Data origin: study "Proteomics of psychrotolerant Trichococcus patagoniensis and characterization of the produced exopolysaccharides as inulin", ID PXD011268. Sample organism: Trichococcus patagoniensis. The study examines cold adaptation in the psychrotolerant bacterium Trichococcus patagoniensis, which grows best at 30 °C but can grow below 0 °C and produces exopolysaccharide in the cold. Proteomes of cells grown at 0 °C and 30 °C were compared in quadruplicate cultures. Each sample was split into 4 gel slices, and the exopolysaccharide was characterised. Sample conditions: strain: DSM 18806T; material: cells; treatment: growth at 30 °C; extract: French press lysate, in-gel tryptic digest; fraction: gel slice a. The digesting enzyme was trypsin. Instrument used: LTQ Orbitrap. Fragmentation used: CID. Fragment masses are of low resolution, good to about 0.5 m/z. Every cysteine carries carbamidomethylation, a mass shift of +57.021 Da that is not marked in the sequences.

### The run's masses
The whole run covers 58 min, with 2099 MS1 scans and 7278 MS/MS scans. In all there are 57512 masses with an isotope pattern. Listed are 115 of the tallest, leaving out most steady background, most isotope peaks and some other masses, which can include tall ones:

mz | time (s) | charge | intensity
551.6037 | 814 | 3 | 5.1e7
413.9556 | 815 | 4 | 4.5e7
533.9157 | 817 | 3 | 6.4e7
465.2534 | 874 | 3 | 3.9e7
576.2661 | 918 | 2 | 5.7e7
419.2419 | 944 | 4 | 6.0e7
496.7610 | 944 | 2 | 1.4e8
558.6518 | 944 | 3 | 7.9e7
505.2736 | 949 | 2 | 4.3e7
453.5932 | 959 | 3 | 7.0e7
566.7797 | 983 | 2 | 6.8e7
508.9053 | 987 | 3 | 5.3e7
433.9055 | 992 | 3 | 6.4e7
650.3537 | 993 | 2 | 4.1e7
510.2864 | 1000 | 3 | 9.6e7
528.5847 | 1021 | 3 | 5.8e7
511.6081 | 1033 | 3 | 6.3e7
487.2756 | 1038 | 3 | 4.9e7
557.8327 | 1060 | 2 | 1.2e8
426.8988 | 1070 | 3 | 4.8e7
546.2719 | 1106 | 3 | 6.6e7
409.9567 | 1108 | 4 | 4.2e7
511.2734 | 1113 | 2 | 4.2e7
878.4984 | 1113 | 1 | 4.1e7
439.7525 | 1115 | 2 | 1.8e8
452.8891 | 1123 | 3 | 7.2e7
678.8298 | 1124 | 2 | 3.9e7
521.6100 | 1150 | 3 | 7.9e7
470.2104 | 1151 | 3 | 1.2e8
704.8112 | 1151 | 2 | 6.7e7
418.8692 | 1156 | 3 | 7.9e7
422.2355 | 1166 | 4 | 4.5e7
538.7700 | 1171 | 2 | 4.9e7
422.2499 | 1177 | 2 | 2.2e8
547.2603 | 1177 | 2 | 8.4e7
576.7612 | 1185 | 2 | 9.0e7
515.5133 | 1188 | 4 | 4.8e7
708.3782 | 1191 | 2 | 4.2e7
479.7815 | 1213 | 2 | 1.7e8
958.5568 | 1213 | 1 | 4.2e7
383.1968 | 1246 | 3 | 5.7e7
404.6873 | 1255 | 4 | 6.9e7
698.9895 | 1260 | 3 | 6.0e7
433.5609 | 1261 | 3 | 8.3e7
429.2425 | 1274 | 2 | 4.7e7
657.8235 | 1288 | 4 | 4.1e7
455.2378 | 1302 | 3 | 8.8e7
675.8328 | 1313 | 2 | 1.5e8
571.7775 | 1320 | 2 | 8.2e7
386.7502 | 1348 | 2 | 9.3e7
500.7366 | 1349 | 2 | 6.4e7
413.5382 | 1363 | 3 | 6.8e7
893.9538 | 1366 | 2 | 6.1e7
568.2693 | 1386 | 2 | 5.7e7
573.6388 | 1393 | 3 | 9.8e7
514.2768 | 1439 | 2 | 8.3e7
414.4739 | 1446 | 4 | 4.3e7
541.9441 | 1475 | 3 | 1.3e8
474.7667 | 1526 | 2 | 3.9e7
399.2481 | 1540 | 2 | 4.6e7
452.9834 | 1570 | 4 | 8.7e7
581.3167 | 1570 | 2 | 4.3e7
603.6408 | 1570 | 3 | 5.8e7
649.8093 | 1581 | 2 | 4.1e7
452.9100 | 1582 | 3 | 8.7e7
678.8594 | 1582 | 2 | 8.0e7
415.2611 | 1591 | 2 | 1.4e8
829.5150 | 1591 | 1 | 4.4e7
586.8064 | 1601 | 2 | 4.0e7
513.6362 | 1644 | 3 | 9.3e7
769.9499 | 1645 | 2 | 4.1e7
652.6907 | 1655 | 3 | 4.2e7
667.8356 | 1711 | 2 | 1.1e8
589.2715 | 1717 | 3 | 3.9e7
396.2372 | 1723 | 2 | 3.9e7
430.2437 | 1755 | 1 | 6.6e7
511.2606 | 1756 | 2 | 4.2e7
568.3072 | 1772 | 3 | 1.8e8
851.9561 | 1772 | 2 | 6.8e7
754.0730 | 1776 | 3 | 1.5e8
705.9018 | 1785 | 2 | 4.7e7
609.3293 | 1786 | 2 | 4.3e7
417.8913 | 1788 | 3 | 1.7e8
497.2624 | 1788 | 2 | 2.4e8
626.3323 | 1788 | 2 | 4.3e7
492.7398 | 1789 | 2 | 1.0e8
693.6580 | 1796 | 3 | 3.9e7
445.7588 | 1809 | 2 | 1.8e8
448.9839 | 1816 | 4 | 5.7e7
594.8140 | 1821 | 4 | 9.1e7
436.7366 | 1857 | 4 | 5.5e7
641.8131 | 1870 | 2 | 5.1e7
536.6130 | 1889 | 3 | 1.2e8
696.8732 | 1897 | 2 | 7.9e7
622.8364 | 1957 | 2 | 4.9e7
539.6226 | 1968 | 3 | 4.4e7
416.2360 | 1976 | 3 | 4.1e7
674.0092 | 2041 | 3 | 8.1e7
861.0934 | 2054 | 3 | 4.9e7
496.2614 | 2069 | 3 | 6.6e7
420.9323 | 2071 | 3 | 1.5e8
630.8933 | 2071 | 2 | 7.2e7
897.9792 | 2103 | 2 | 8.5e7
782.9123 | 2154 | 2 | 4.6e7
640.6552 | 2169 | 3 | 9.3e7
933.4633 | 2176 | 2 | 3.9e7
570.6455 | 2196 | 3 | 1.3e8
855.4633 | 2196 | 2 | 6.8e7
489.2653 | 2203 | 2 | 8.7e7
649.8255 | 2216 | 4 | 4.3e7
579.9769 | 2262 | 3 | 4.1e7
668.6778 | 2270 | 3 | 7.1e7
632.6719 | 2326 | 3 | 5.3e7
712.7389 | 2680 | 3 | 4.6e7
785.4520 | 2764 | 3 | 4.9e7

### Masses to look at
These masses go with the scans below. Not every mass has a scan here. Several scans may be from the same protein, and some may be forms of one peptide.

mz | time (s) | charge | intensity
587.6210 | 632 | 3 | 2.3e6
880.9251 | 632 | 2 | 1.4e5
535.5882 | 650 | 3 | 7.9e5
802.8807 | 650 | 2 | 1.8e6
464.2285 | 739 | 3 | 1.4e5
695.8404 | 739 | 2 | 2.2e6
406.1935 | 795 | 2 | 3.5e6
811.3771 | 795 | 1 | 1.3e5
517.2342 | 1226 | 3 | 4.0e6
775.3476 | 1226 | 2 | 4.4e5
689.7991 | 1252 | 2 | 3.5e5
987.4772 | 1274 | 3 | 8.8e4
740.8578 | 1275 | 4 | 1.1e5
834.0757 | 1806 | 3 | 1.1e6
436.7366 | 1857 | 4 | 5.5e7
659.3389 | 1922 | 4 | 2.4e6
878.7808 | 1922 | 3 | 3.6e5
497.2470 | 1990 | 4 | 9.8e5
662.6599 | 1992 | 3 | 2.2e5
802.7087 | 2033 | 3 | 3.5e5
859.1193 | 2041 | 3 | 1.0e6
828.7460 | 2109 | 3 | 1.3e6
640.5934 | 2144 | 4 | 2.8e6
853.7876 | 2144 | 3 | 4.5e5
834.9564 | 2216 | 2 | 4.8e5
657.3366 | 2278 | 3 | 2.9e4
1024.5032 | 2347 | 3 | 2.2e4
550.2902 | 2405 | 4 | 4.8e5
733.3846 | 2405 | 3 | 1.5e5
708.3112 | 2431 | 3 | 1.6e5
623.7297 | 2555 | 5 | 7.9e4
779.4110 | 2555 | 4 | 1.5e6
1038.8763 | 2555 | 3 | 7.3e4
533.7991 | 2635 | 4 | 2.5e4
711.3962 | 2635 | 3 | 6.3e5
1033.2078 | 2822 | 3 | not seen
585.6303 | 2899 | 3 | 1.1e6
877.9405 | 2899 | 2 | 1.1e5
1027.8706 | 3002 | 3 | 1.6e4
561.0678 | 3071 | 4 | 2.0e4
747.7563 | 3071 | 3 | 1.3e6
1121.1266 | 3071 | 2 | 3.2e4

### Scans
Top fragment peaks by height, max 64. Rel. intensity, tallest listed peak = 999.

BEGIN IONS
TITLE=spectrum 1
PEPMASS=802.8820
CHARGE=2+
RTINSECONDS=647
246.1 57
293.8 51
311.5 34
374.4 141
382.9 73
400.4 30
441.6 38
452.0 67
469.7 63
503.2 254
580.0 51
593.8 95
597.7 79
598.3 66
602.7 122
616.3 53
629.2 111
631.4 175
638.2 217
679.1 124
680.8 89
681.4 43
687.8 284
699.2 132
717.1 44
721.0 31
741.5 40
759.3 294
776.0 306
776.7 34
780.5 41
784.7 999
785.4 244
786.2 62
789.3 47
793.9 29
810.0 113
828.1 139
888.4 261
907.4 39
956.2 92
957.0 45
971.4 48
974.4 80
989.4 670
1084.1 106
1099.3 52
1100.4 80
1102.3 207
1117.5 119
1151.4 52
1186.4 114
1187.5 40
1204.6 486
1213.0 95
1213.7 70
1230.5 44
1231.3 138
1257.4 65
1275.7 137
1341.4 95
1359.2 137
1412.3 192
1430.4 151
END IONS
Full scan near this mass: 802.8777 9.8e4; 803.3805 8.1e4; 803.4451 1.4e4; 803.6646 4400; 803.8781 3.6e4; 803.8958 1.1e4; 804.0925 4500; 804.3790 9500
Fragment ions:
- y2 +AR, 246.1
- y3 +Q, 374.4
- y4 +E, 503.2
- y5 +Q, 631.4
- y6 +Q, 759.3
- y7 +E, 888.4
- y8 +T, 989.4
- y9 +Q, 1117.5
- y10 +S, 1204.6
- y10++, 602.7
- y11 +A, 1275.7
- y11++, 638.2
- y12++ +V, 687.8
- b6, 616.3
- b9 +TEQ, 974.4
- b10 +Q, 1102.3
- b11 +E, 1231.3
- b13 +QA, 1430.4
- y8-H2O, 971.4
- y9-NH3, 1100.4
- y10-H2O, 1186.4
- y10-H2O++, 593.8
- y11-H2O, 1257.4
- b6-H2O, 598.3
- b7-H2O, 699.2
- precursor-H2O++, 793.9
Rank 1: ETVASQTEQQEQAR
ID confidence: confident, 99%

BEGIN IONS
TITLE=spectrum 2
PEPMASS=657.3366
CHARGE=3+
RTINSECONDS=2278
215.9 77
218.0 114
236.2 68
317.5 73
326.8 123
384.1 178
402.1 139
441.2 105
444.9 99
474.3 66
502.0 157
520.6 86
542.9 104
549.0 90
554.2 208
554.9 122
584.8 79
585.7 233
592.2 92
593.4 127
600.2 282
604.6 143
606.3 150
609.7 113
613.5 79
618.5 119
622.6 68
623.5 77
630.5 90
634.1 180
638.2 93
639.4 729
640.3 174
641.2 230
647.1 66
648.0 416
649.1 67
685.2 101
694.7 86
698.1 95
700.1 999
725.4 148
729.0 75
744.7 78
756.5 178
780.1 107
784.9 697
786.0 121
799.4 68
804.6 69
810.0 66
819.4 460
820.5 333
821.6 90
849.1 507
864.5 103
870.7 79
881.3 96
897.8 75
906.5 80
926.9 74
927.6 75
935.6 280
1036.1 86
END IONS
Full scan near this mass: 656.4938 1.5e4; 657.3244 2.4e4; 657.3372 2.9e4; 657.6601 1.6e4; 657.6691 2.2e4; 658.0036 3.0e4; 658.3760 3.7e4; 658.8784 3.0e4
Fragment ions:
- y7, 927.6
- y9++ +QI, 584.8
- y11++ +MV, 700.1
- y12++ +I, 756.5
- y13++ +G, 784.9
- y15++ +GA, 849.1
- y16++ +D, 906.5
- b5, 402.1
- b13++, 639.4
- b5-H2O, 384.1
- b6-H2O, 441.2
- b7-H2O, 554.2
- b8-H2O, 685.2
- b13-H2O++, 630.5
Rank 1: TGDGAGIMVQIPHHFFSR
ID confidence: fairly confident, 90%

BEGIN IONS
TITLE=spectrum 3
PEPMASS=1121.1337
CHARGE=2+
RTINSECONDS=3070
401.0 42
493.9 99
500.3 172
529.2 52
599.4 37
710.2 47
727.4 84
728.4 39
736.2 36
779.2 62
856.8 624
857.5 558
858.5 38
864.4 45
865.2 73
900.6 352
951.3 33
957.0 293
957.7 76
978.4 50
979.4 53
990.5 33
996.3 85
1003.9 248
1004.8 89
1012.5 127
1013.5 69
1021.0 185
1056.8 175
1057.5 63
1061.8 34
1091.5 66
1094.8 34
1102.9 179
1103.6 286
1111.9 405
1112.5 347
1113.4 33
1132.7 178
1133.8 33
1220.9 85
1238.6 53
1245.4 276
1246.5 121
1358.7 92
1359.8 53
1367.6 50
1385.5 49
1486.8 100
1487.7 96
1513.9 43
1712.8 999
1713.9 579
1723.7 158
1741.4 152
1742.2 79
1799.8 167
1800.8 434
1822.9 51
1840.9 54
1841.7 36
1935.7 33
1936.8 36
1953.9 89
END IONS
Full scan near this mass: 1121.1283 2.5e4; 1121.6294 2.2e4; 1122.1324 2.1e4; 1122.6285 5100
Fragment ions:
- y3 +ILR, 401.0
- y4 +V, 500.3
- y5 +V, 599.4
- y6 +K, 727.4
- y8 +FE, 1003.9
- y9 +E, 1132.7
- y11 +IL, 1358.7
- y12 +Q, 1486.8
- y14 +PE, 1712.8
- y15 +S, 1799.8
- y15++, 900.6
- y16++ +L, 957.0
- y17++ +Q, 1021.0
- y18++ +A, 1056.8
- b5, 529.2
- b9, 996.3
- b11 +LE, 1238.6
- b12 +F, 1385.5
- b16, 1840.9
- b17 +I, 1953.9
- b8-H2O, 865.2
- b9-H2O, 978.4
- b9-NH3, 979.4
- b10-H2O, 1091.5
- b12-H2O, 1367.6
- b15-H2O, 1723.7
- b16-H2O, 1822.9
- y14++ or y7, 856.8
- precursor-H2O++, 1111.9
- y6 iso1, 728.4
- y8 iso1, 1004.8
- y9 iso1, 1133.8
- y11 iso1, 1359.8
- y12 iso1, 1487.7
- y14 iso1, 1713.9
Rank 1: EAQLSPEQILEFEKVVILR
ID confidence: confident, 99%

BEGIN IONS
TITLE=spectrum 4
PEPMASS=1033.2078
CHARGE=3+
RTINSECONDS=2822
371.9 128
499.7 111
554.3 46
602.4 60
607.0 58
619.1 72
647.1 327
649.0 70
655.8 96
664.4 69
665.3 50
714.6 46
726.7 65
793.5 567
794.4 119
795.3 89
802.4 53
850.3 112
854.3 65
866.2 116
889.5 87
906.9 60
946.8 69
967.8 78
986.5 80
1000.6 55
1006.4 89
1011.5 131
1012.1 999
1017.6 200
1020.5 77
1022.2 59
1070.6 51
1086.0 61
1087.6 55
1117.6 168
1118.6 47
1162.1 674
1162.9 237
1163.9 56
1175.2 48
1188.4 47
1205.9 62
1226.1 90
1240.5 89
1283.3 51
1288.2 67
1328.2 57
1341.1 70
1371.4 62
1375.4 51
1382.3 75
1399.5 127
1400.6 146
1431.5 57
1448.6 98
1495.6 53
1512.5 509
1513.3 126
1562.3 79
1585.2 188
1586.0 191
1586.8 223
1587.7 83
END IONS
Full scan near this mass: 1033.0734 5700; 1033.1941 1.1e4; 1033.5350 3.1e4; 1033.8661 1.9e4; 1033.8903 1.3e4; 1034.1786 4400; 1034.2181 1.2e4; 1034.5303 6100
Fragment ions:
- y5, 602.4
- y7 +AE, 802.4
- y8 +S, 889.5
- y10 +VE, 1117.6
- y12 +EE, 1375.4
- y14++ +PI, 793.5
- y15++ +I, 850.3
- y21++, 1162.1
- y22++ +K, 1226.1
- b3 +[Gln->pyro-Glu]-QLM[Oxidation], 371.9
- b5 +QF, 647.1
- b12, 1399.5
- b13 +I, 1512.5
- b7-H2O, 854.3
- b11-H2O++, 655.8
- b13-NH3, 1495.6
- a5, 619.1
- y10 iso1, 1118.6
- b13 iso1, 1513.3
Rank 1: [Gln->pyro-Glu]-QLM[Oxidation]QFKPNVQDAIPIEEVESAESIVKR
ID confidence: confident, 99%

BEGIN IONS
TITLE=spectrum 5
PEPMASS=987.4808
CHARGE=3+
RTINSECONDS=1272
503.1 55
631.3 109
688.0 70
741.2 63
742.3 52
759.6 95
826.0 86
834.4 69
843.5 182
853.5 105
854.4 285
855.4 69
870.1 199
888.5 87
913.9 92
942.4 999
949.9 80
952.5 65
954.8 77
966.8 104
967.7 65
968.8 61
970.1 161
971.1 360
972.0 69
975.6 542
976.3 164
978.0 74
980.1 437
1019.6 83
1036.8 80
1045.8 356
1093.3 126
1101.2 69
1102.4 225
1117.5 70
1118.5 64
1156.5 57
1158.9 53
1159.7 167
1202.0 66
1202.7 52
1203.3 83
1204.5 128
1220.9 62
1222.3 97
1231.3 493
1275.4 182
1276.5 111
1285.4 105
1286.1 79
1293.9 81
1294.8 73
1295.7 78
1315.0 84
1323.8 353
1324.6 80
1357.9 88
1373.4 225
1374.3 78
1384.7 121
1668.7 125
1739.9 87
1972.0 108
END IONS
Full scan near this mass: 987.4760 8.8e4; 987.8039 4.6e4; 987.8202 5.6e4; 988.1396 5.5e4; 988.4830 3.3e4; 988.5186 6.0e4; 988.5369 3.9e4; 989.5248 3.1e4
Compared with scan 1, this peptide measures about 1355.67 Da heavier. Recurring here: scan 1's y4, y5, y6, y7, y9, y10, y11 and y12++. Shifted by that mass: that scan's b6 to 1972.0 (b19 here).
Fragment ions:
- y4, 503.1
- y5 +Q, 631.3
- y6 +Q, 759.6
- y7 +E, 888.5
- y9 +QT, 1117.5
- y10 +S, 1204.5
- y11 +A, 1275.4
- y12++ +V, 688.0
- y17++, 980.1
- y18++ +M, 1045.8
- y19++ +I, 1102.4
- y20++ +N, 1158.9
- y21++ +S, 1202.7
- y22++ +G, 1231.3
- y24++ +GQ, 1323.8
- y25++ +V, 1373.4
- b19, 1972.0
- b24++, 1293.9
- b25++ +Q, 1357.9
- y17-H2O++, 971.1
- y22-H2O++, 1222.3
- b9-H2O, 853.5
- b9-NH3, 854.4
- b16-H2O++, 834.4
- b17-H2O++, 870.1
- b22-H2O++, 1156.5
- b24-H2O++, 1285.4
- b26-H2O++, 1384.7
- b16++ or a9, 843.5
- b18-NH3++ or b18-H2O++, 913.9
- b9-NH3 iso1, 855.4
- y11 iso1, 1276.5
Rank 1: QSVGQGSNIMPTRETVASQTEQQEQAR
ID confidence: confident, 99%

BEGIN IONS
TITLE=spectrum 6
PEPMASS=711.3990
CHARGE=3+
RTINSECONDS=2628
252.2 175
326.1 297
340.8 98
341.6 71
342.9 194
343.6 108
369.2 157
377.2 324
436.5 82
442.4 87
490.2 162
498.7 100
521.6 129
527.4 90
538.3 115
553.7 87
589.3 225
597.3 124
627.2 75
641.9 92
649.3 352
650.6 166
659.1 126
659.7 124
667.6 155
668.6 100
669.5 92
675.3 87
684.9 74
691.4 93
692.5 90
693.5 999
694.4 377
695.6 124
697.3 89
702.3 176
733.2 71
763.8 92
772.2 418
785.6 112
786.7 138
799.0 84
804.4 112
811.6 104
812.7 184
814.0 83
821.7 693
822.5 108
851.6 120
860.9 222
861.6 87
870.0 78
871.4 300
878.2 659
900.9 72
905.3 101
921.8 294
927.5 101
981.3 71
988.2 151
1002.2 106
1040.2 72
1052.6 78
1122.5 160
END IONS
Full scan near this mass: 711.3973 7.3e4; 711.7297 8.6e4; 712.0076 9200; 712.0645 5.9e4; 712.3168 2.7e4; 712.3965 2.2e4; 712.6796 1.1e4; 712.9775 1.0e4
Fragment ions:
- y3 +SDR, 377.2
- y5 +VL, 589.3
- y6 +L, 702.3
- b8, 804.4
- b11++ +IAS, 538.3
- b14++ +GAN, 659.7
- b16++ +IL, 772.2
- b18++ +VL, 878.2
- y4 or b5, 490.2
- y16++ or b17++, 821.7
Rank 1: LFSAADKAIASGANILVLSDR
ID confidence: confident, 99%

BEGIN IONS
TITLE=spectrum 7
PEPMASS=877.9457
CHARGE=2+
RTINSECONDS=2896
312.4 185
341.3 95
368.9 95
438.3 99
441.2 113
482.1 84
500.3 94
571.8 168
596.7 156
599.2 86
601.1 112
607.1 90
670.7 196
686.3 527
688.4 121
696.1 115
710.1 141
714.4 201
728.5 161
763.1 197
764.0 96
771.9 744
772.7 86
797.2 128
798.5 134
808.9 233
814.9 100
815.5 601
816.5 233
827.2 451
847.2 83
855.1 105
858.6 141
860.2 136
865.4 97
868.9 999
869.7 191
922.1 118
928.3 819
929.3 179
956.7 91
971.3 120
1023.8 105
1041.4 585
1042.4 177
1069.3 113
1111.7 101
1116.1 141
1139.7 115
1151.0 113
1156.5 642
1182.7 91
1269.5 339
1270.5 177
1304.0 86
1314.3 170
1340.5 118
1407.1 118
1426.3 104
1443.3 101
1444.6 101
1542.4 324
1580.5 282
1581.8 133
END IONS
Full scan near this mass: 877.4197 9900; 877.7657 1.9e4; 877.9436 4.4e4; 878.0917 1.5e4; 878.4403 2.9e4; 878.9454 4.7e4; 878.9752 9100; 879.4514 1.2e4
Fragment ions:
- y3 +EHR, 441.2
- y5 +NM, 686.3
- y6 +E, 815.5
- y7 +L, 928.3
- y8 +L, 1041.4
- y9 +D, 1156.5
- y10 +L, 1269.5
- y11 +A, 1340.5
- y11++, 670.7
- y12++ +D, 728.5
- y13 +S, 1542.4
- y13++, 771.9
- b6, 599.2
- b7 +D, 714.4
- b8 +L, 827.2
- b10 +LE, 1069.3
- b14, 1580.5
- y6-H2O, 797.2
- b7-H2O, 696.1
- precursor-H2O++, 868.9
- y6 iso1, 816.5
- y7 iso1, 929.3
- y8 iso1, 1042.4
- y10 iso1, 1270.5
Rank 1: LVSDALDLLENMEHR
ID confidence: confident, 99%

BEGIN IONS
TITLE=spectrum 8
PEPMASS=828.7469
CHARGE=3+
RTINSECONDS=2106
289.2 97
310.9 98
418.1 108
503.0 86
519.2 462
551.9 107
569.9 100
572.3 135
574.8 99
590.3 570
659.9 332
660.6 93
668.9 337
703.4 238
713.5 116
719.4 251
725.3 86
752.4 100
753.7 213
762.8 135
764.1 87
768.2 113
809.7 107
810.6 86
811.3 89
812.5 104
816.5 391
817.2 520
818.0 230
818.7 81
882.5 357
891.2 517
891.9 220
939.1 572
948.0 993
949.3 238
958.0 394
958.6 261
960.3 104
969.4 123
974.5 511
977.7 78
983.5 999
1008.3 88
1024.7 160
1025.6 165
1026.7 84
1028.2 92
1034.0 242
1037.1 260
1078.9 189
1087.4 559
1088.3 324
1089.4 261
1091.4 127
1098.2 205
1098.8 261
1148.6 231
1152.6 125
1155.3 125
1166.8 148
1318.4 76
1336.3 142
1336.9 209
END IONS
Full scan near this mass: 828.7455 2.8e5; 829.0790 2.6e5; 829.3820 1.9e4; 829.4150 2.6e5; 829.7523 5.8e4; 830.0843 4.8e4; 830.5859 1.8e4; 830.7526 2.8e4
Fragment ions:
- y2 +NR, 289.2
- y3 +E, 418.1
- y4 +T, 519.2
- y5 +A, 590.3
- y6 +I, 703.4
- y8 +QE, 960.3
- y9 +M, 1091.4
- y10 +G, 1148.6
- y12++ +GI, 659.9
- y17++, 958.0
- y19++ +GT, 1037.1
- y20++ +T, 1087.4
- b12++, 668.9
- b14++ +GM, 762.8
- b16++ +QE, 891.2
- b17++ +I, 948.0
- b18++ +A, 983.5
- b19++ +T, 1034.0
- b20++ +E, 1098.8
- y5-H2O, 572.3
- b16-H2O++, 882.5
- b17-H2O++, 939.1
- b18-H2O++, 974.5
- y10++ or b10-H2O++, 574.8
Rank 1: YFTGTPTRIEGIGMQEIATENR
ID confidence: confident, 99%

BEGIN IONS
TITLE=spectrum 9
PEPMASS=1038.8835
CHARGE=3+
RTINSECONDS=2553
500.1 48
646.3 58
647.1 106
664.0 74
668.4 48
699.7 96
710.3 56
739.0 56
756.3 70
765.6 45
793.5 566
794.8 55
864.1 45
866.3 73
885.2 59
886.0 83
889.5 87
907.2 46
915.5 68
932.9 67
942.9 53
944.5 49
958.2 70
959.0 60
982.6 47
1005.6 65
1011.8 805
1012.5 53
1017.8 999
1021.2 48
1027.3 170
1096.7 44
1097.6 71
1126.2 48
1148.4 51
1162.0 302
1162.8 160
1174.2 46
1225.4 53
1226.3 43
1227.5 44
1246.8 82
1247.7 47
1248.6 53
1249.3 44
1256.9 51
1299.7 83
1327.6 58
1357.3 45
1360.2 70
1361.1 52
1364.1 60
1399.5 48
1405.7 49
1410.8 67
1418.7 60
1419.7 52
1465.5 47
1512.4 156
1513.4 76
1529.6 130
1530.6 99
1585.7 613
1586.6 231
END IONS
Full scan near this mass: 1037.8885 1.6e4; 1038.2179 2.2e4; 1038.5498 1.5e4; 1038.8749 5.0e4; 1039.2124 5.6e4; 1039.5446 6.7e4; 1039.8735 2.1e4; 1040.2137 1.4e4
Relative to scan 4, this peptide measures about 17.03 Da heavier. Shared peaks include that scan's y14++ and y21++. Moved by the same mass: scan 4's b13 to 1529.6.
Fragment ions:
- y11, 1246.8
- y14 +PIE, 1585.7
- y14++, 793.5
- y16++ +AI, 886.0
- y17++ +D, 942.9
- y21++, 1162.0
- y23++ +FK, 1299.7
- b13, 1529.6
- b13++, 765.6
- b24++, 1357.3
- b5-H2O, 646.3
- b5-NH3, 647.1
- b11-H2O, 1327.6
- y8 or b7, 889.5
- y11 iso1, 1247.7
- b13 iso1, 1530.6
- y14 iso1, 1586.6
Rank 1: QLM[Oxidation]QFKPNVQDAIPIEEVESAESIVKR
ID confidence: fairly confident, 90%

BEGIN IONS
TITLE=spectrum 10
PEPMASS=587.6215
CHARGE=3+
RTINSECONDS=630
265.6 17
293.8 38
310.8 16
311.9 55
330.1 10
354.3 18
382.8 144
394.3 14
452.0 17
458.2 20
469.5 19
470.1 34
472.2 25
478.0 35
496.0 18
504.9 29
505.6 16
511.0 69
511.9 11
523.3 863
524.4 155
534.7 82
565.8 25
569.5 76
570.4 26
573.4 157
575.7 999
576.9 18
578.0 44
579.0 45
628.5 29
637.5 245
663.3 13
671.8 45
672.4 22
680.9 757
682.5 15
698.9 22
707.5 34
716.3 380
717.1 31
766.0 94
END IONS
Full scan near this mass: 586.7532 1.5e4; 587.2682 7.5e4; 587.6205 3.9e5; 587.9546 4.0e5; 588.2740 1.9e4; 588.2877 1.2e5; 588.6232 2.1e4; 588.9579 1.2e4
Fragment ions:
- y8++, 523.3
- y9++ +T, 573.4
- y9+++, 382.8
- y10++ +Q, 637.5
- y11++ +S, 680.9
- y13++ +VA, 766.0
- b5-H2O, 470.1
Rank 1: ETVASQTEQQEQARR
ID confidence: confident, 99%

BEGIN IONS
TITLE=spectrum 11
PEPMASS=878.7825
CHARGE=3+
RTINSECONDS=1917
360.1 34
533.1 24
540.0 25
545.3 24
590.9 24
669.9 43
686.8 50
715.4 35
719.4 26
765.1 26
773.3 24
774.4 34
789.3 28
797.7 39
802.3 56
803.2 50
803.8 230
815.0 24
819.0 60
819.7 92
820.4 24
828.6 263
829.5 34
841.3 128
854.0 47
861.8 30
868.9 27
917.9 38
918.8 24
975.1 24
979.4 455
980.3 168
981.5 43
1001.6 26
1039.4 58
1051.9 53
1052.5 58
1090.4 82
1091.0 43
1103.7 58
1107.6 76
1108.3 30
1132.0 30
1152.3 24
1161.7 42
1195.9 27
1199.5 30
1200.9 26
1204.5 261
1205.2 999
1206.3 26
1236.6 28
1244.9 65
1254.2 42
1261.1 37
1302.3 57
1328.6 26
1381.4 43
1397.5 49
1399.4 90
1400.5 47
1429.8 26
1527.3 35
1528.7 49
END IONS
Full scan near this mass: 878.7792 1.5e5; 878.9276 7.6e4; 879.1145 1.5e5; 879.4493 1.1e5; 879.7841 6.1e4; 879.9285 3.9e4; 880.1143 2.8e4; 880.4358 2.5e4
Fragment ions:
- y4, 533.1
- y6 +GE, 719.4
- y8 +PY, 979.4
- y9 +Q, 1107.6
- y14++, 789.3
- y15++ +E, 854.0
- y16++ +K, 917.9
- y19++ +EEI, 1103.7
- y21++ +SD, 1204.5
- y21+++, 803.8
- y22++ +I, 1261.1
- y22+++, 841.3
- b12, 1328.6
- b13 +A, 1399.4
- b15++ +KQ, 828.6
- y9-NH3, 1090.4
- b15-H2O++ or b15-NH3++, 819.7
- y8 iso1, 980.3
- b13 iso1, 1400.5
Rank 1: IISDEEIKETVAAKQPYGEWAEK
ID confidence: confident, 99%

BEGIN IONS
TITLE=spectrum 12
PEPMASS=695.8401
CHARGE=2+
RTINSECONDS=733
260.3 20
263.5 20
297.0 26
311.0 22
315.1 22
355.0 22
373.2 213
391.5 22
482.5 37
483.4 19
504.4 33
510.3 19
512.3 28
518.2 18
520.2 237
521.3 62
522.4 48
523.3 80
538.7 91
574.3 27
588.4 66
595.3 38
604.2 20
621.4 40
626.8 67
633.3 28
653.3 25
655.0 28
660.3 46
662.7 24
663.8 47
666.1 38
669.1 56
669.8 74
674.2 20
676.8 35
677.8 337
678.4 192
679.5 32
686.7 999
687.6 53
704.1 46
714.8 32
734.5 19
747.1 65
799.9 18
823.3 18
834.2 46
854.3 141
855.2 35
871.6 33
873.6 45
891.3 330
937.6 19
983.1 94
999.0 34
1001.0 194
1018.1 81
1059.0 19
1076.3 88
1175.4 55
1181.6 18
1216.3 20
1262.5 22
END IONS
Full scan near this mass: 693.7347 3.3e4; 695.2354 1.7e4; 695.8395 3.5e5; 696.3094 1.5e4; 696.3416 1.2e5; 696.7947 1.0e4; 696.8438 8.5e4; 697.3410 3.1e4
Fragment ions:
- y3 +PTR, 373.2
- y4 +M[Oxidation], 520.2
- y5 +I, 633.3
- y6 +N, 747.1
- y7 +S, 834.2
- y8 +G, 891.3
- y10 +GQ, 1076.3
- y10++, 538.7
- y11 +V, 1175.4
- y12 +S, 1262.5
- b3 +QSV, 315.1
- b10, 1018.1
- b12 +PT, 1216.3
- b3-H2O, 297.0
- b9-NH3, 854.3
- precursor-H2O++, 686.7
- y4 iso1, 521.3
- b9-NH3 iso1, 855.2
Rank 1: QSVGQGSNIM[Oxidation]PTR
ID confidence: confident, 99%

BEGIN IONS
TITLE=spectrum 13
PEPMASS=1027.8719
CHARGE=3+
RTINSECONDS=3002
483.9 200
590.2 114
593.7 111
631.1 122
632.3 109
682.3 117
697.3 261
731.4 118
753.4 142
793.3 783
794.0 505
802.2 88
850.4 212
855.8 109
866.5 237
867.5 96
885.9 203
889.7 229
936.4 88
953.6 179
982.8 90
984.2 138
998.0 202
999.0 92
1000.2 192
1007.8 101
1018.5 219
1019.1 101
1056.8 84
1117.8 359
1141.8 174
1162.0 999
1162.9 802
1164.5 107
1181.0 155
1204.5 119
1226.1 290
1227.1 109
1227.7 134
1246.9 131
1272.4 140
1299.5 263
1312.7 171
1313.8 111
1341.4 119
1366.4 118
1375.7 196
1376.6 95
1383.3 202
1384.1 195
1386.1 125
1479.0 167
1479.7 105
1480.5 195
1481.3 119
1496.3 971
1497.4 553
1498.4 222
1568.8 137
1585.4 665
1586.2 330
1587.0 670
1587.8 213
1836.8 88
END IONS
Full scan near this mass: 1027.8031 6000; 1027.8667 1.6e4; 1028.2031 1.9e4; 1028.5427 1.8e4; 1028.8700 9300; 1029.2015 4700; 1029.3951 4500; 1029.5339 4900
Compared with scan 4, this peptide measures about 16.01 Da lighter. The peaks in common include scan 4's y7, y8, y10, y12, y14++, y15++, y21++ and y22++. Shifted by that mass: that scan's b5 to 631.1.
Fragment ions:
- y6, 731.4
- y7 +A, 802.2
- y8 +S, 889.7
- y9 +E, 1018.5
- y10 +V, 1117.8
- y12 +EE, 1375.7
- y14++ +PI, 793.3
- y15++ +I, 850.4
- y16++ +A, 885.9
- y19++ +VQD, 1056.8
- y21++ +PN, 1162.0
- y22++ +K, 1226.1
- y23++ +F, 1299.5
- b5, 631.1
- b11, 1312.7
- b17++, 982.8
- y14-NH3, 1568.8
- b11 iso1, 1313.8
- y12 iso1, 1376.6
Rank 1: [Gln->pyro-Glu]-QLMQFKPNVQDAIPIEEVESAESIVKR
ID confidence: confident, 99%

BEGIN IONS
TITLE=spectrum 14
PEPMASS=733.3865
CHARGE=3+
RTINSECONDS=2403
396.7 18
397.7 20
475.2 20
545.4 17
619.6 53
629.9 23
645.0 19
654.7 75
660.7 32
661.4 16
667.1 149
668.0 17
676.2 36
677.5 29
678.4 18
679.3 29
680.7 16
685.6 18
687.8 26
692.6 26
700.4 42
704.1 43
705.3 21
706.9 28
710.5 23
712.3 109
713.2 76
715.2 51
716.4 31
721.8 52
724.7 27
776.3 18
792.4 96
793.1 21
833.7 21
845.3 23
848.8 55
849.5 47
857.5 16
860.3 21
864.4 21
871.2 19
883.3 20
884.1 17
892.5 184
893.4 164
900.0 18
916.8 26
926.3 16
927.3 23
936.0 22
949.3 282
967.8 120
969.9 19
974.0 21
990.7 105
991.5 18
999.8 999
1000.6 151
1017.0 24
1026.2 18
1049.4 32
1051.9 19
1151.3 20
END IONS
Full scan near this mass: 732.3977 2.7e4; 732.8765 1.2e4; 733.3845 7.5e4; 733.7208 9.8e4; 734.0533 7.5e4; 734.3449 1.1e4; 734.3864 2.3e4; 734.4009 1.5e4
Fragment ions:
- y6, 679.3
- y13++, 792.4
- y15++ +SL, 892.5
- y16++ +L, 949.3
- y17++ +T, 999.8
- y17+++, 667.1
- y17-H2O++, 990.7
- b7-H2O, 710.5
Rank 1: TVTLSLLYRVEEDAKGM[Oxidation]EK
ID confidence: confident, 99%

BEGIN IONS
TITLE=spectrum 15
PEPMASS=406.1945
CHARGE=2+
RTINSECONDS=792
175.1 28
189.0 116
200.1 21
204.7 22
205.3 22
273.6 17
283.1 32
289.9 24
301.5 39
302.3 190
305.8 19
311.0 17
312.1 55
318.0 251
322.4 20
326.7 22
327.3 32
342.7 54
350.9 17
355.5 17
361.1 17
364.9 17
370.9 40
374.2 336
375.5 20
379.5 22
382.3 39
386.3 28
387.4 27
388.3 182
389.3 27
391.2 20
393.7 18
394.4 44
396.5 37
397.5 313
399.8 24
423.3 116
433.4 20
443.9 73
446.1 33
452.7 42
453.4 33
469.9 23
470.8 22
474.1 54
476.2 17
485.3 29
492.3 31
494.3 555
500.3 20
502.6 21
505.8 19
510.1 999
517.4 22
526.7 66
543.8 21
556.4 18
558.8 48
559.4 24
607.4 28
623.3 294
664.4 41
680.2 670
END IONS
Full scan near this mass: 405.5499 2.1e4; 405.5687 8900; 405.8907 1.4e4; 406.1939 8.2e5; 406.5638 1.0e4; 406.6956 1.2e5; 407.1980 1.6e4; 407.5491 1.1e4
Fragment ions:
- y1 +R, 175.1
- y3 +TM[Oxidation], 423.3
- y4 +S, 510.1
- y5 +I, 623.3
- y6 +G, 680.2
- b2 +MG, 189.0
- b3 +I, 302.3
- precursor-H2O++, 397.5
Rank 1: MGISTM[Oxidation]R
ID confidence: confident, 99%

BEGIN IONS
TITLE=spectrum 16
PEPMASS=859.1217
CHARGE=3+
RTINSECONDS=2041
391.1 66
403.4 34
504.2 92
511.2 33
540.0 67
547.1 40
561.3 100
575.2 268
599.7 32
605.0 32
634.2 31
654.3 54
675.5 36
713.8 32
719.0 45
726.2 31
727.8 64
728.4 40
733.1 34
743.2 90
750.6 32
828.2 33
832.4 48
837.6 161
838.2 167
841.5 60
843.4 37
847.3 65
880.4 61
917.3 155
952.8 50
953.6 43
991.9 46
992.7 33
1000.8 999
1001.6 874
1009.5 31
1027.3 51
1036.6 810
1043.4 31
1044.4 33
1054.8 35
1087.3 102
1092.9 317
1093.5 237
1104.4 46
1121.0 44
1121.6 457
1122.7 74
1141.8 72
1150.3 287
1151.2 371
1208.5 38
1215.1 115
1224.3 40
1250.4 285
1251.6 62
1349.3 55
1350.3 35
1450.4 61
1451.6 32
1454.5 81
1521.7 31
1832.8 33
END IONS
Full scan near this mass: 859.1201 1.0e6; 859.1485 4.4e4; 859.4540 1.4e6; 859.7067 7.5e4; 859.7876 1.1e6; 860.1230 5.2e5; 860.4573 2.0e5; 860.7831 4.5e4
Fragment ions:
- y4, 540.0
- y9, 1121.6
- y9++, 561.3
- y10 +E, 1250.4
- y11++ +V, 675.5
- y13 +AT, 1521.7
- y16 +PLT, 1832.8
- y16++, 917.3
- y18++ +PA, 1000.8
- y19++ +A, 1036.6
- y20++ +I, 1092.9
- y21++ +D, 1150.3
- b3 +M[Oxidation]KD, 391.1
- b4 +I, 504.2
- b5 +A, 575.2
- b7 +PA, 743.2
- b14, 1454.5
- b14++, 727.8
- b20++, 1087.3
- b21++ +Q, 1151.2
- b22++ +Q, 1215.1
- y9-NH3, 1104.4
- b12-H2O, 1208.5
- b19-H2O++, 1009.5
- y9 iso1, 1122.7
- y10 iso1, 1251.6
Rank 1: M[Oxidation]KDIAPAPLTATVEPEELLHQQK
ID confidence: confident, 99%

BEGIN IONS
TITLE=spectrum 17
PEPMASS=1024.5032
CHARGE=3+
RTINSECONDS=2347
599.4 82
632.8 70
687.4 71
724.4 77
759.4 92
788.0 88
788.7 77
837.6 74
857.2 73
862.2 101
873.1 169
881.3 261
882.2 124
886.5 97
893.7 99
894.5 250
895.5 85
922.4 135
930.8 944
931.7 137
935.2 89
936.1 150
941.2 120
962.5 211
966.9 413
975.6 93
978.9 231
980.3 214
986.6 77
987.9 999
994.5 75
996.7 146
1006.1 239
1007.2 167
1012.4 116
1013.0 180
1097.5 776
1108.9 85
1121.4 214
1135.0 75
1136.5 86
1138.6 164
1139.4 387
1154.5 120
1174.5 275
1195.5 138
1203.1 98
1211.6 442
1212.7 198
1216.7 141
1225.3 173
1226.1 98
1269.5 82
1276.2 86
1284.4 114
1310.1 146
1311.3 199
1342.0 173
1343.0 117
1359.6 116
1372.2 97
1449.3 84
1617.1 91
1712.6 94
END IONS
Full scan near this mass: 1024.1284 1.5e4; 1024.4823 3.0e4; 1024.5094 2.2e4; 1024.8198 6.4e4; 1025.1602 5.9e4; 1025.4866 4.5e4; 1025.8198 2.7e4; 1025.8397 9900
Fragment ions:
- y6, 724.4
- y9 +PYL, 1097.5
- y10 +N, 1211.6
- y15++, 857.2
- y17++ +GY, 966.9
- b9, 1139.4
- b11 +GY, 1359.6
- b13++ +GC, 788.7
- b15++ +NA, 881.3
- b16++ +V, 930.8
- b17++ +N, 987.9
- b20++ +PYL, 1174.5
- b21++ +T, 1225.3
- b23++ +YA, 1342.0
- b25++ +TI, 1449.3
- y22-H2O++, 1276.2
- b17-H2O++, 978.9
- y10 iso1, 1212.7
Rank 1: EVHHYCTLVGYGCNAVNPYLTYATIR
ID confidence: fairly confident, 90%

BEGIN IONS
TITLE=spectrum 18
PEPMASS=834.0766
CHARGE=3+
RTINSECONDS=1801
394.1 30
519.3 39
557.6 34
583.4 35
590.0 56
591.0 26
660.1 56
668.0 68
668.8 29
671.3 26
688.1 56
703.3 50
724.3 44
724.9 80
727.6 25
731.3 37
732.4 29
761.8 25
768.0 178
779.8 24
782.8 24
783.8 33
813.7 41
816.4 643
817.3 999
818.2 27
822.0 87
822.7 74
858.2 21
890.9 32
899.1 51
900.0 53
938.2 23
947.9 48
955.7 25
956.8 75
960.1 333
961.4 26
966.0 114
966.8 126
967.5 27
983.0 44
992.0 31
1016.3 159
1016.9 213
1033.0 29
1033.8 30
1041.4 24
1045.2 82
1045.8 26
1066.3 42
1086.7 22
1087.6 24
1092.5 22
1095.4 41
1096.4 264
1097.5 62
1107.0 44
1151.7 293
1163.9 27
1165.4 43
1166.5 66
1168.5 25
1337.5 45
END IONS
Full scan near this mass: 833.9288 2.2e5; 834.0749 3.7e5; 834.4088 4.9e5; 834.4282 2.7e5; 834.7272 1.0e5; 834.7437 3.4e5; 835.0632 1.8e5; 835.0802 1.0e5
Compared with scan 8, this peptide measures about 15.99 Da heavier. Shared peaks include scan 8's b12++, y5 and y8. Moved by the same mass, divided by the ion's charge: scan 8's b16++ to 899.1, b17++ to 955.7, y17++ to 966.0, y19++ to 1045.2, y20++ to 1095.4.
Fragment ions:
- y5, 590.0
- y8 +QEI, 960.1
- y17++, 966.0
- y18++ +T, 1016.9
- y19++ +G, 1045.2
- y20++ +T, 1095.4
- b7, 768.0
- b10 +RIE, 1166.5
- b12++ +GI, 668.8
- b16++, 899.1
- b17++ +I, 955.7
- y20-NH3+++ or y20-H2O+++, 724.9
- y5 iso1, 591.0
Rank 1: YFTGTPTRIEGIGM[Oxidation]QEIATENR
ID confidence: confident, 99%

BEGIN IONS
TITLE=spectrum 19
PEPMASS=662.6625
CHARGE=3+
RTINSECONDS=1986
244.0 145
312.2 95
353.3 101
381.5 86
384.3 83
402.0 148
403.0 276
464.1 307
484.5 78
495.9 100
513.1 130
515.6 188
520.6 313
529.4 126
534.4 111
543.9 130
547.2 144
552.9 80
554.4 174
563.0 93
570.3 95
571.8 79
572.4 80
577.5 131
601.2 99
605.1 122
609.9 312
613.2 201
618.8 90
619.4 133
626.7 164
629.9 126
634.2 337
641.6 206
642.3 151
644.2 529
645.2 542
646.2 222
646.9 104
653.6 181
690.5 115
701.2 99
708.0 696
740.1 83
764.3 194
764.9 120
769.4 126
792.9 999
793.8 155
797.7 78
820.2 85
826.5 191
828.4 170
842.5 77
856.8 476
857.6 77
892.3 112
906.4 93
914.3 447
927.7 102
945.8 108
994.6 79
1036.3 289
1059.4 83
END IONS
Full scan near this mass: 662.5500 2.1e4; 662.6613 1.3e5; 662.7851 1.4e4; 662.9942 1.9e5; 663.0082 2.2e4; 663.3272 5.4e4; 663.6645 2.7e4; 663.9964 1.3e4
Compared with scan 2, this peptide measures about 15.98 Da heavier. Shared peaks include that scan's b5. Shifted by that mass, divided by the ion's charge: scan 2's y11++ to 708.0, y12++ to 764.3, y13++ to 792.9, y15++ to 856.8, y16++ to 914.3.
Fragment ions:
- y10++, 634.2
- y11++ +M[Oxidation], 708.0
- y12++ +I, 764.3
- y13++ +G, 792.9
- y14++ +A, 828.4
- y14+++, 552.9
- y15++ +G, 856.8
- y15+++, 571.8
- y16++ +D, 914.3
- y16+++, 609.9
- b5, 402.0
- b7 +GI, 572.4
- b11, 1059.4
- b17++, 906.4
Rank 1: TGDGAGIM[Oxidation]VQIPHHFFSR
ID confidence: confident, 99%

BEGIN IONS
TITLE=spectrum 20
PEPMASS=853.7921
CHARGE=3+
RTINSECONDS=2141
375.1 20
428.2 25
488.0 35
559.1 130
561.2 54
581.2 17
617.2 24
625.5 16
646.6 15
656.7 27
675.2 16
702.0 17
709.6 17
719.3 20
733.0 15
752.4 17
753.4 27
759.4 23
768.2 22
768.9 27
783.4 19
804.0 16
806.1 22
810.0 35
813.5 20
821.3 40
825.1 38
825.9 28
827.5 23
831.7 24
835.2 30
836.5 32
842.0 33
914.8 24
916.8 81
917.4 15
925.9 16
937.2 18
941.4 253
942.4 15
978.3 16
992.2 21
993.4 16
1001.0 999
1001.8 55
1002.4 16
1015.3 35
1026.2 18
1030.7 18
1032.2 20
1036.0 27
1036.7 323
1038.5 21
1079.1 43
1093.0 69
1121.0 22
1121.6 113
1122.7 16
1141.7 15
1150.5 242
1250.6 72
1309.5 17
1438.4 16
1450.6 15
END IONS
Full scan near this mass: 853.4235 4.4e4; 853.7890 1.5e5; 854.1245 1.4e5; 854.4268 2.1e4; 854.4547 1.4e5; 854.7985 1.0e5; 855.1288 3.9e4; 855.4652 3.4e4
Relative to scan 16, the neutral mass is about 15.99 Da lighter. Shared peaks include scan 16's y9, y9++, y10, y16++, y18++, y19++, y20++ and y21++. Shifted by that mass, divided by the ion's charge: scan 16's b3 to 375.1, b4 to 488.0, b5 to 559.1, b20++ to 1079.1.
Fragment ions:
- y9, 1121.6
- y9++, 561.2
- y10 +E, 1250.6
- y16++, 916.8
- y18++ +PA, 1001.0
- y19++ +A, 1036.7
- y20++ +I, 1093.0
- y21++ +D, 1150.5
- b3 +MKD, 375.1
- b4 +I, 488.0
- b5 +A, 559.1
- b10, 1038.5
- b20++, 1079.1
- y18-H2O++, 992.2
- b15-H2O++, 759.4
- y9 iso1, 1122.7
Rank 1: MKDIAPAPLTATVEPEELLHQQK
ID confidence: confident, 99%

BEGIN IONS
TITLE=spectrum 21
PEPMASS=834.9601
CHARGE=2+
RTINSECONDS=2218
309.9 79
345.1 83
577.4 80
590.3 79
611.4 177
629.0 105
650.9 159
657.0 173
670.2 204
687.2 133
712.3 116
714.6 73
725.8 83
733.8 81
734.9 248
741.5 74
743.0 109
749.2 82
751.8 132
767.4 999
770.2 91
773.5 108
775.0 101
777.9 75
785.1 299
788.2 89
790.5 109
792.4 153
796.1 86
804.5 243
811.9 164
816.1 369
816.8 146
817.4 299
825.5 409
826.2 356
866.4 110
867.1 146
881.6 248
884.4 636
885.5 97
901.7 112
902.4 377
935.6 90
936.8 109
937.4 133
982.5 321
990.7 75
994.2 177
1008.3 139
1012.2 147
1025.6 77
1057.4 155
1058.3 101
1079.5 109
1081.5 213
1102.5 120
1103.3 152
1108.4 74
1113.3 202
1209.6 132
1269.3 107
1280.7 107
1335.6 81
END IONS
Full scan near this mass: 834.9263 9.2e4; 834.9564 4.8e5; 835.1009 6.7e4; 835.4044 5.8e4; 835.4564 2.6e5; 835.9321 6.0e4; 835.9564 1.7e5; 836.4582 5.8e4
Fragment ions:
- y3 +GIR, 345.1
- y7, 767.4
- y8 +N, 881.6
- y9 +T, 982.5
- y10 +V, 1081.5
- y12 +AQ, 1280.7
- y13++ +F, 714.6
- b8, 902.4
- b8-H2O, 884.4
- b10-NH3, 1079.5
- b6-NH3 or y6, 670.2
- y11 or b11, 1209.6
- precursor-H2O++, 825.5
- b8-H2O iso1, 885.5
Rank 1: QLFAQVTNPPIDGIR
ID confidence: confident, 99%

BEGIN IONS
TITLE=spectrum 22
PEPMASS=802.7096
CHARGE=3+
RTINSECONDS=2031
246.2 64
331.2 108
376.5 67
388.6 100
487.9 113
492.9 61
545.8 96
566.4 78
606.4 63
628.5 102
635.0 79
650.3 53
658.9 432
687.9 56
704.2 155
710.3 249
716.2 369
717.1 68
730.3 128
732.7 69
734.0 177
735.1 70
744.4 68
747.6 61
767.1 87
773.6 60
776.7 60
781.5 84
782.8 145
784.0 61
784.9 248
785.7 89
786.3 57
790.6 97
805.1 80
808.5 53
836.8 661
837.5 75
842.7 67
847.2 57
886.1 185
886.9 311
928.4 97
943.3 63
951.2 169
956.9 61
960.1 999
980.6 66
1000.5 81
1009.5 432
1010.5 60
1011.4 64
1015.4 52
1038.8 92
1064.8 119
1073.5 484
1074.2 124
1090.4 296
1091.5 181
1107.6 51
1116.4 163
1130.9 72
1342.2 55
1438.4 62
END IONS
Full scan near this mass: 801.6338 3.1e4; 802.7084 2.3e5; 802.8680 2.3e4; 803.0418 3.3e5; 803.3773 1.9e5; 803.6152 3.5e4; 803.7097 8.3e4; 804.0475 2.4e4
Fragment ions:
- y7, 943.3
- y12++, 744.4
- y14++ +GK, 836.8
- y15++ +V, 886.1
- y16++ +F, 960.1
- y17++ +V, 1009.5
- y18++ +Q, 1073.5
- b4, 487.9
- b5 +F, 635.0
- b6 +V, 734.0
- b10, 1090.4
- b10++, 545.8
- b14++, 782.8
- b15++ +E, 847.2
- b19++, 1116.4
- y17-H2O++, 1000.5
- b12++ or y10++, 658.9
- y16-NH3++ or y16-H2O++, 951.2
- y18-NH3++ or y18-H2O++, 1064.8
- b6 iso1, 735.1
- b10 iso1, 1091.5
Rank 1: FIQVFVGKGNPEM[Oxidation]TEM[Oxidation]DFER
ID confidence: confident, 99%

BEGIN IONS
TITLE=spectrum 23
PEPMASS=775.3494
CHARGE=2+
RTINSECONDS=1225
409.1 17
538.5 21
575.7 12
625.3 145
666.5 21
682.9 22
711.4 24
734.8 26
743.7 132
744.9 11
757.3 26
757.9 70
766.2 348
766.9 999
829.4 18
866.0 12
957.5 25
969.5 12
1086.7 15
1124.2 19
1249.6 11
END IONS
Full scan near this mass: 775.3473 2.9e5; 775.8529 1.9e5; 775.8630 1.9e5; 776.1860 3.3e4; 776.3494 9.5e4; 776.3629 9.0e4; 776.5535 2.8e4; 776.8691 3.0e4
Fragment ions:
- y4, 538.5
- y5 +K, 666.5
- y7 +QY, 957.5
- y9++ +YE, 625.3
- y10++ +D, 682.9
- y11++ +G, 711.4
- precursor-H2O++, 766.2
Rank 1: QGDYEQYKEFSR
ID confidence: confident, 99%

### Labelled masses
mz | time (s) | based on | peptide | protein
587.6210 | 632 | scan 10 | ETVASQTEQQEQARR | secA
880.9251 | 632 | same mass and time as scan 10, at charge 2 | ETVASQTEQQEQARR | secA
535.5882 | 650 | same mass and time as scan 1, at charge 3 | ETVASQTEQQEQAR | secA
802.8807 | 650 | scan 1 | ETVASQTEQQEQAR | secA
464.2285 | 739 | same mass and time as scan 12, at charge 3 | QSVGQGSNIM[Oxidation]PTR | secA
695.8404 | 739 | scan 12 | QSVGQGSNIM[Oxidation]PTR | secA
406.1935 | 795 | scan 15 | MGISTM[Oxidation]R | Glutamate synthase (NADH) large subunit (A0A2T5IMV9)
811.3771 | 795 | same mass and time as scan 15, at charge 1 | MGISTM[Oxidation]R | Glutamate synthase (NADH) large subunit (A0A2T5IMV9)
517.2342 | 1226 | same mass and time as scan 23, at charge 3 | QGDYEQYKEFSR | Glutamate synthase (NADH) large subunit (A0A2T5IMV9)
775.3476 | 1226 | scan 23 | QGDYEQYKEFSR | Glutamate synthase (NADH) large subunit (A0A2T5IMV9)
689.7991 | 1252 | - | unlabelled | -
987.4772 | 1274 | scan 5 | QSVGQGSNIMPTRETVASQTEQQEQAR | secA
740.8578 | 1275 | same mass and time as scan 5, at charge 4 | QSVGQGSNIMPTRETVASQTEQQEQAR | secA
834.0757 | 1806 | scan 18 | YFTGTPTRIEGIGM[Oxidation]QEIATENR | Glutamate synthase (NADH) large subunit (A0A2T5IMV9)
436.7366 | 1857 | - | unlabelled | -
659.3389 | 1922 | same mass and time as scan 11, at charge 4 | IISDEEIKETVAAKQPYGEWAEK | Glutamate synthase (NADH) large subunit (A0A2T5IMV9)
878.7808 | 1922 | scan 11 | IISDEEIKETVAAKQPYGEWAEK | Glutamate synthase (NADH) large subunit (A0A2T5IMV9)
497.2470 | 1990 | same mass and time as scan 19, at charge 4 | TGDGAGIM[Oxidation]VQIPHHFFSR | Glutamate synthase (NADH) large subunit (A0A2T5IMV9)
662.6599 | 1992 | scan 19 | TGDGAGIM[Oxidation]VQIPHHFFSR | Glutamate synthase (NADH) large subunit (A0A2T5IMV9)
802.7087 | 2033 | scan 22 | FIQVFVGKGNPEM[Oxidation]TEM[Oxidation]DFER | Glutamate synthase (NADH) large subunit (A0A2T5IMV9)
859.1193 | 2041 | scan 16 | M[Oxidation]KDIAPAPLTATVEPEELLHQQK | Glutamate synthase (NADH) large subunit (A0A2T5IMV9)
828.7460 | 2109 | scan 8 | YFTGTPTRIEGIGMQEIATENR | Glutamate synthase (NADH) large subunit (A0A2T5IMV9)
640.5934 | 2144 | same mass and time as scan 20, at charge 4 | MKDIAPAPLTATVEPEELLHQQK | Glutamate synthase (NADH) large subunit (A0A2T5IMV9)
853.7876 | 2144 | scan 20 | MKDIAPAPLTATVEPEELLHQQK | Glutamate synthase (NADH) large subunit (A0A2T5IMV9)
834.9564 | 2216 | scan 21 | QLFAQVTNPPIDGIR | Glutamate synthase (NADH) large subunit (A0A2T5IMV9)
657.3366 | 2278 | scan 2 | TGDGAGIMVQIPHHFFSR | Glutamate synthase (NADH) large subunit (A0A2T5IMV9)
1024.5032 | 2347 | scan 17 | EVHHYCTLVGYGCNAVNPYLTYATIR | Glutamate synthase (NADH) large subunit (A0A2T5IMV9)
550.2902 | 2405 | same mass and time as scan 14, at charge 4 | TVTLSLLYRVEEDAKGM[Oxidation]EK | Glutamate synthase (NADH) large subunit (A0A2T5IMV9)
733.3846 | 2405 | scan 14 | TVTLSLLYRVEEDAKGM[Oxidation]EK | Glutamate synthase (NADH) large subunit (A0A2T5IMV9)
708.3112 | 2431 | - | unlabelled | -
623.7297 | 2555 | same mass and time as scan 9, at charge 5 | QLM[Oxidation]QFKPNVQDAIPIEEVESAESIVKR | Glutamate synthase (NADH) large subunit (A0A2T5IMV9)
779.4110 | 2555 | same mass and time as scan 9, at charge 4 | QLM[Oxidation]QFKPNVQDAIPIEEVESAESIVKR | Glutamate synthase (NADH) large subunit (A0A2T5IMV9)
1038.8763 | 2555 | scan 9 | QLM[Oxidation]QFKPNVQDAIPIEEVESAESIVKR | Glutamate synthase (NADH) large subunit (A0A2T5IMV9)
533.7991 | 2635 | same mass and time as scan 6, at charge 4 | LFSAADKAIASGANILVLSDR | Glutamate synthase (NADH) large subunit (A0A2T5IMV9)
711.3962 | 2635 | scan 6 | LFSAADKAIASGANILVLSDR | Glutamate synthase (NADH) large subunit (A0A2T5IMV9)
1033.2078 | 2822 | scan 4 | [Gln->pyro-Glu]-QLM[Oxidation]QFKPNVQDAIPIEEVESAESIVKR | Glutamate synthase (NADH) large subunit (A0A2T5IMV9)
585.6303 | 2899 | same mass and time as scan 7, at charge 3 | LVSDALDLLENMEHR | Glutamate synthase (NADH) large subunit (A0A2T5IMV9)
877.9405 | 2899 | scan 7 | LVSDALDLLENMEHR | Glutamate synthase (NADH) large subunit (A0A2T5IMV9)
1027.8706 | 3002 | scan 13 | [Gln->pyro-Glu]-QLMQFKPNVQDAIPIEEVESAESIVKR | Glutamate synthase (NADH) large subunit (A0A2T5IMV9)
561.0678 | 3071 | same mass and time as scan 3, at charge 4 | EAQLSPEQILEFEKVVILR | secA
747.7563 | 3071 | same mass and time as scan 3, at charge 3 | EAQLSPEQILEFEKVVILR | secA
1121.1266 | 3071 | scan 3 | EAQLSPEQILEFEKVVILR | secA

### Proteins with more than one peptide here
- Scans 1, 3, 5, 10 and 12: 5 peptides of Protein translocase subunit SecA (secA, A0A2T5IMH3). These scans cover residues 702-720 and 789-816 of its 849 residues.
- Scans 2, 4, 6, 7, 8, 9, 11, 13, 14, 15, 16, 17, 18, 19, 20, 21, 22 and 23: 13 peptides of Glutamate synthase (NADH) large subunit (C8U37_10539, A0A2T5IMV9). These scans cover residues 38-52, 61-78, 149-168, 424-446, 451-473, 522-536, 589-607, 612-632, 674-699, 734-740, 761-782, 830-841 and 854-880 of its 1525 residues.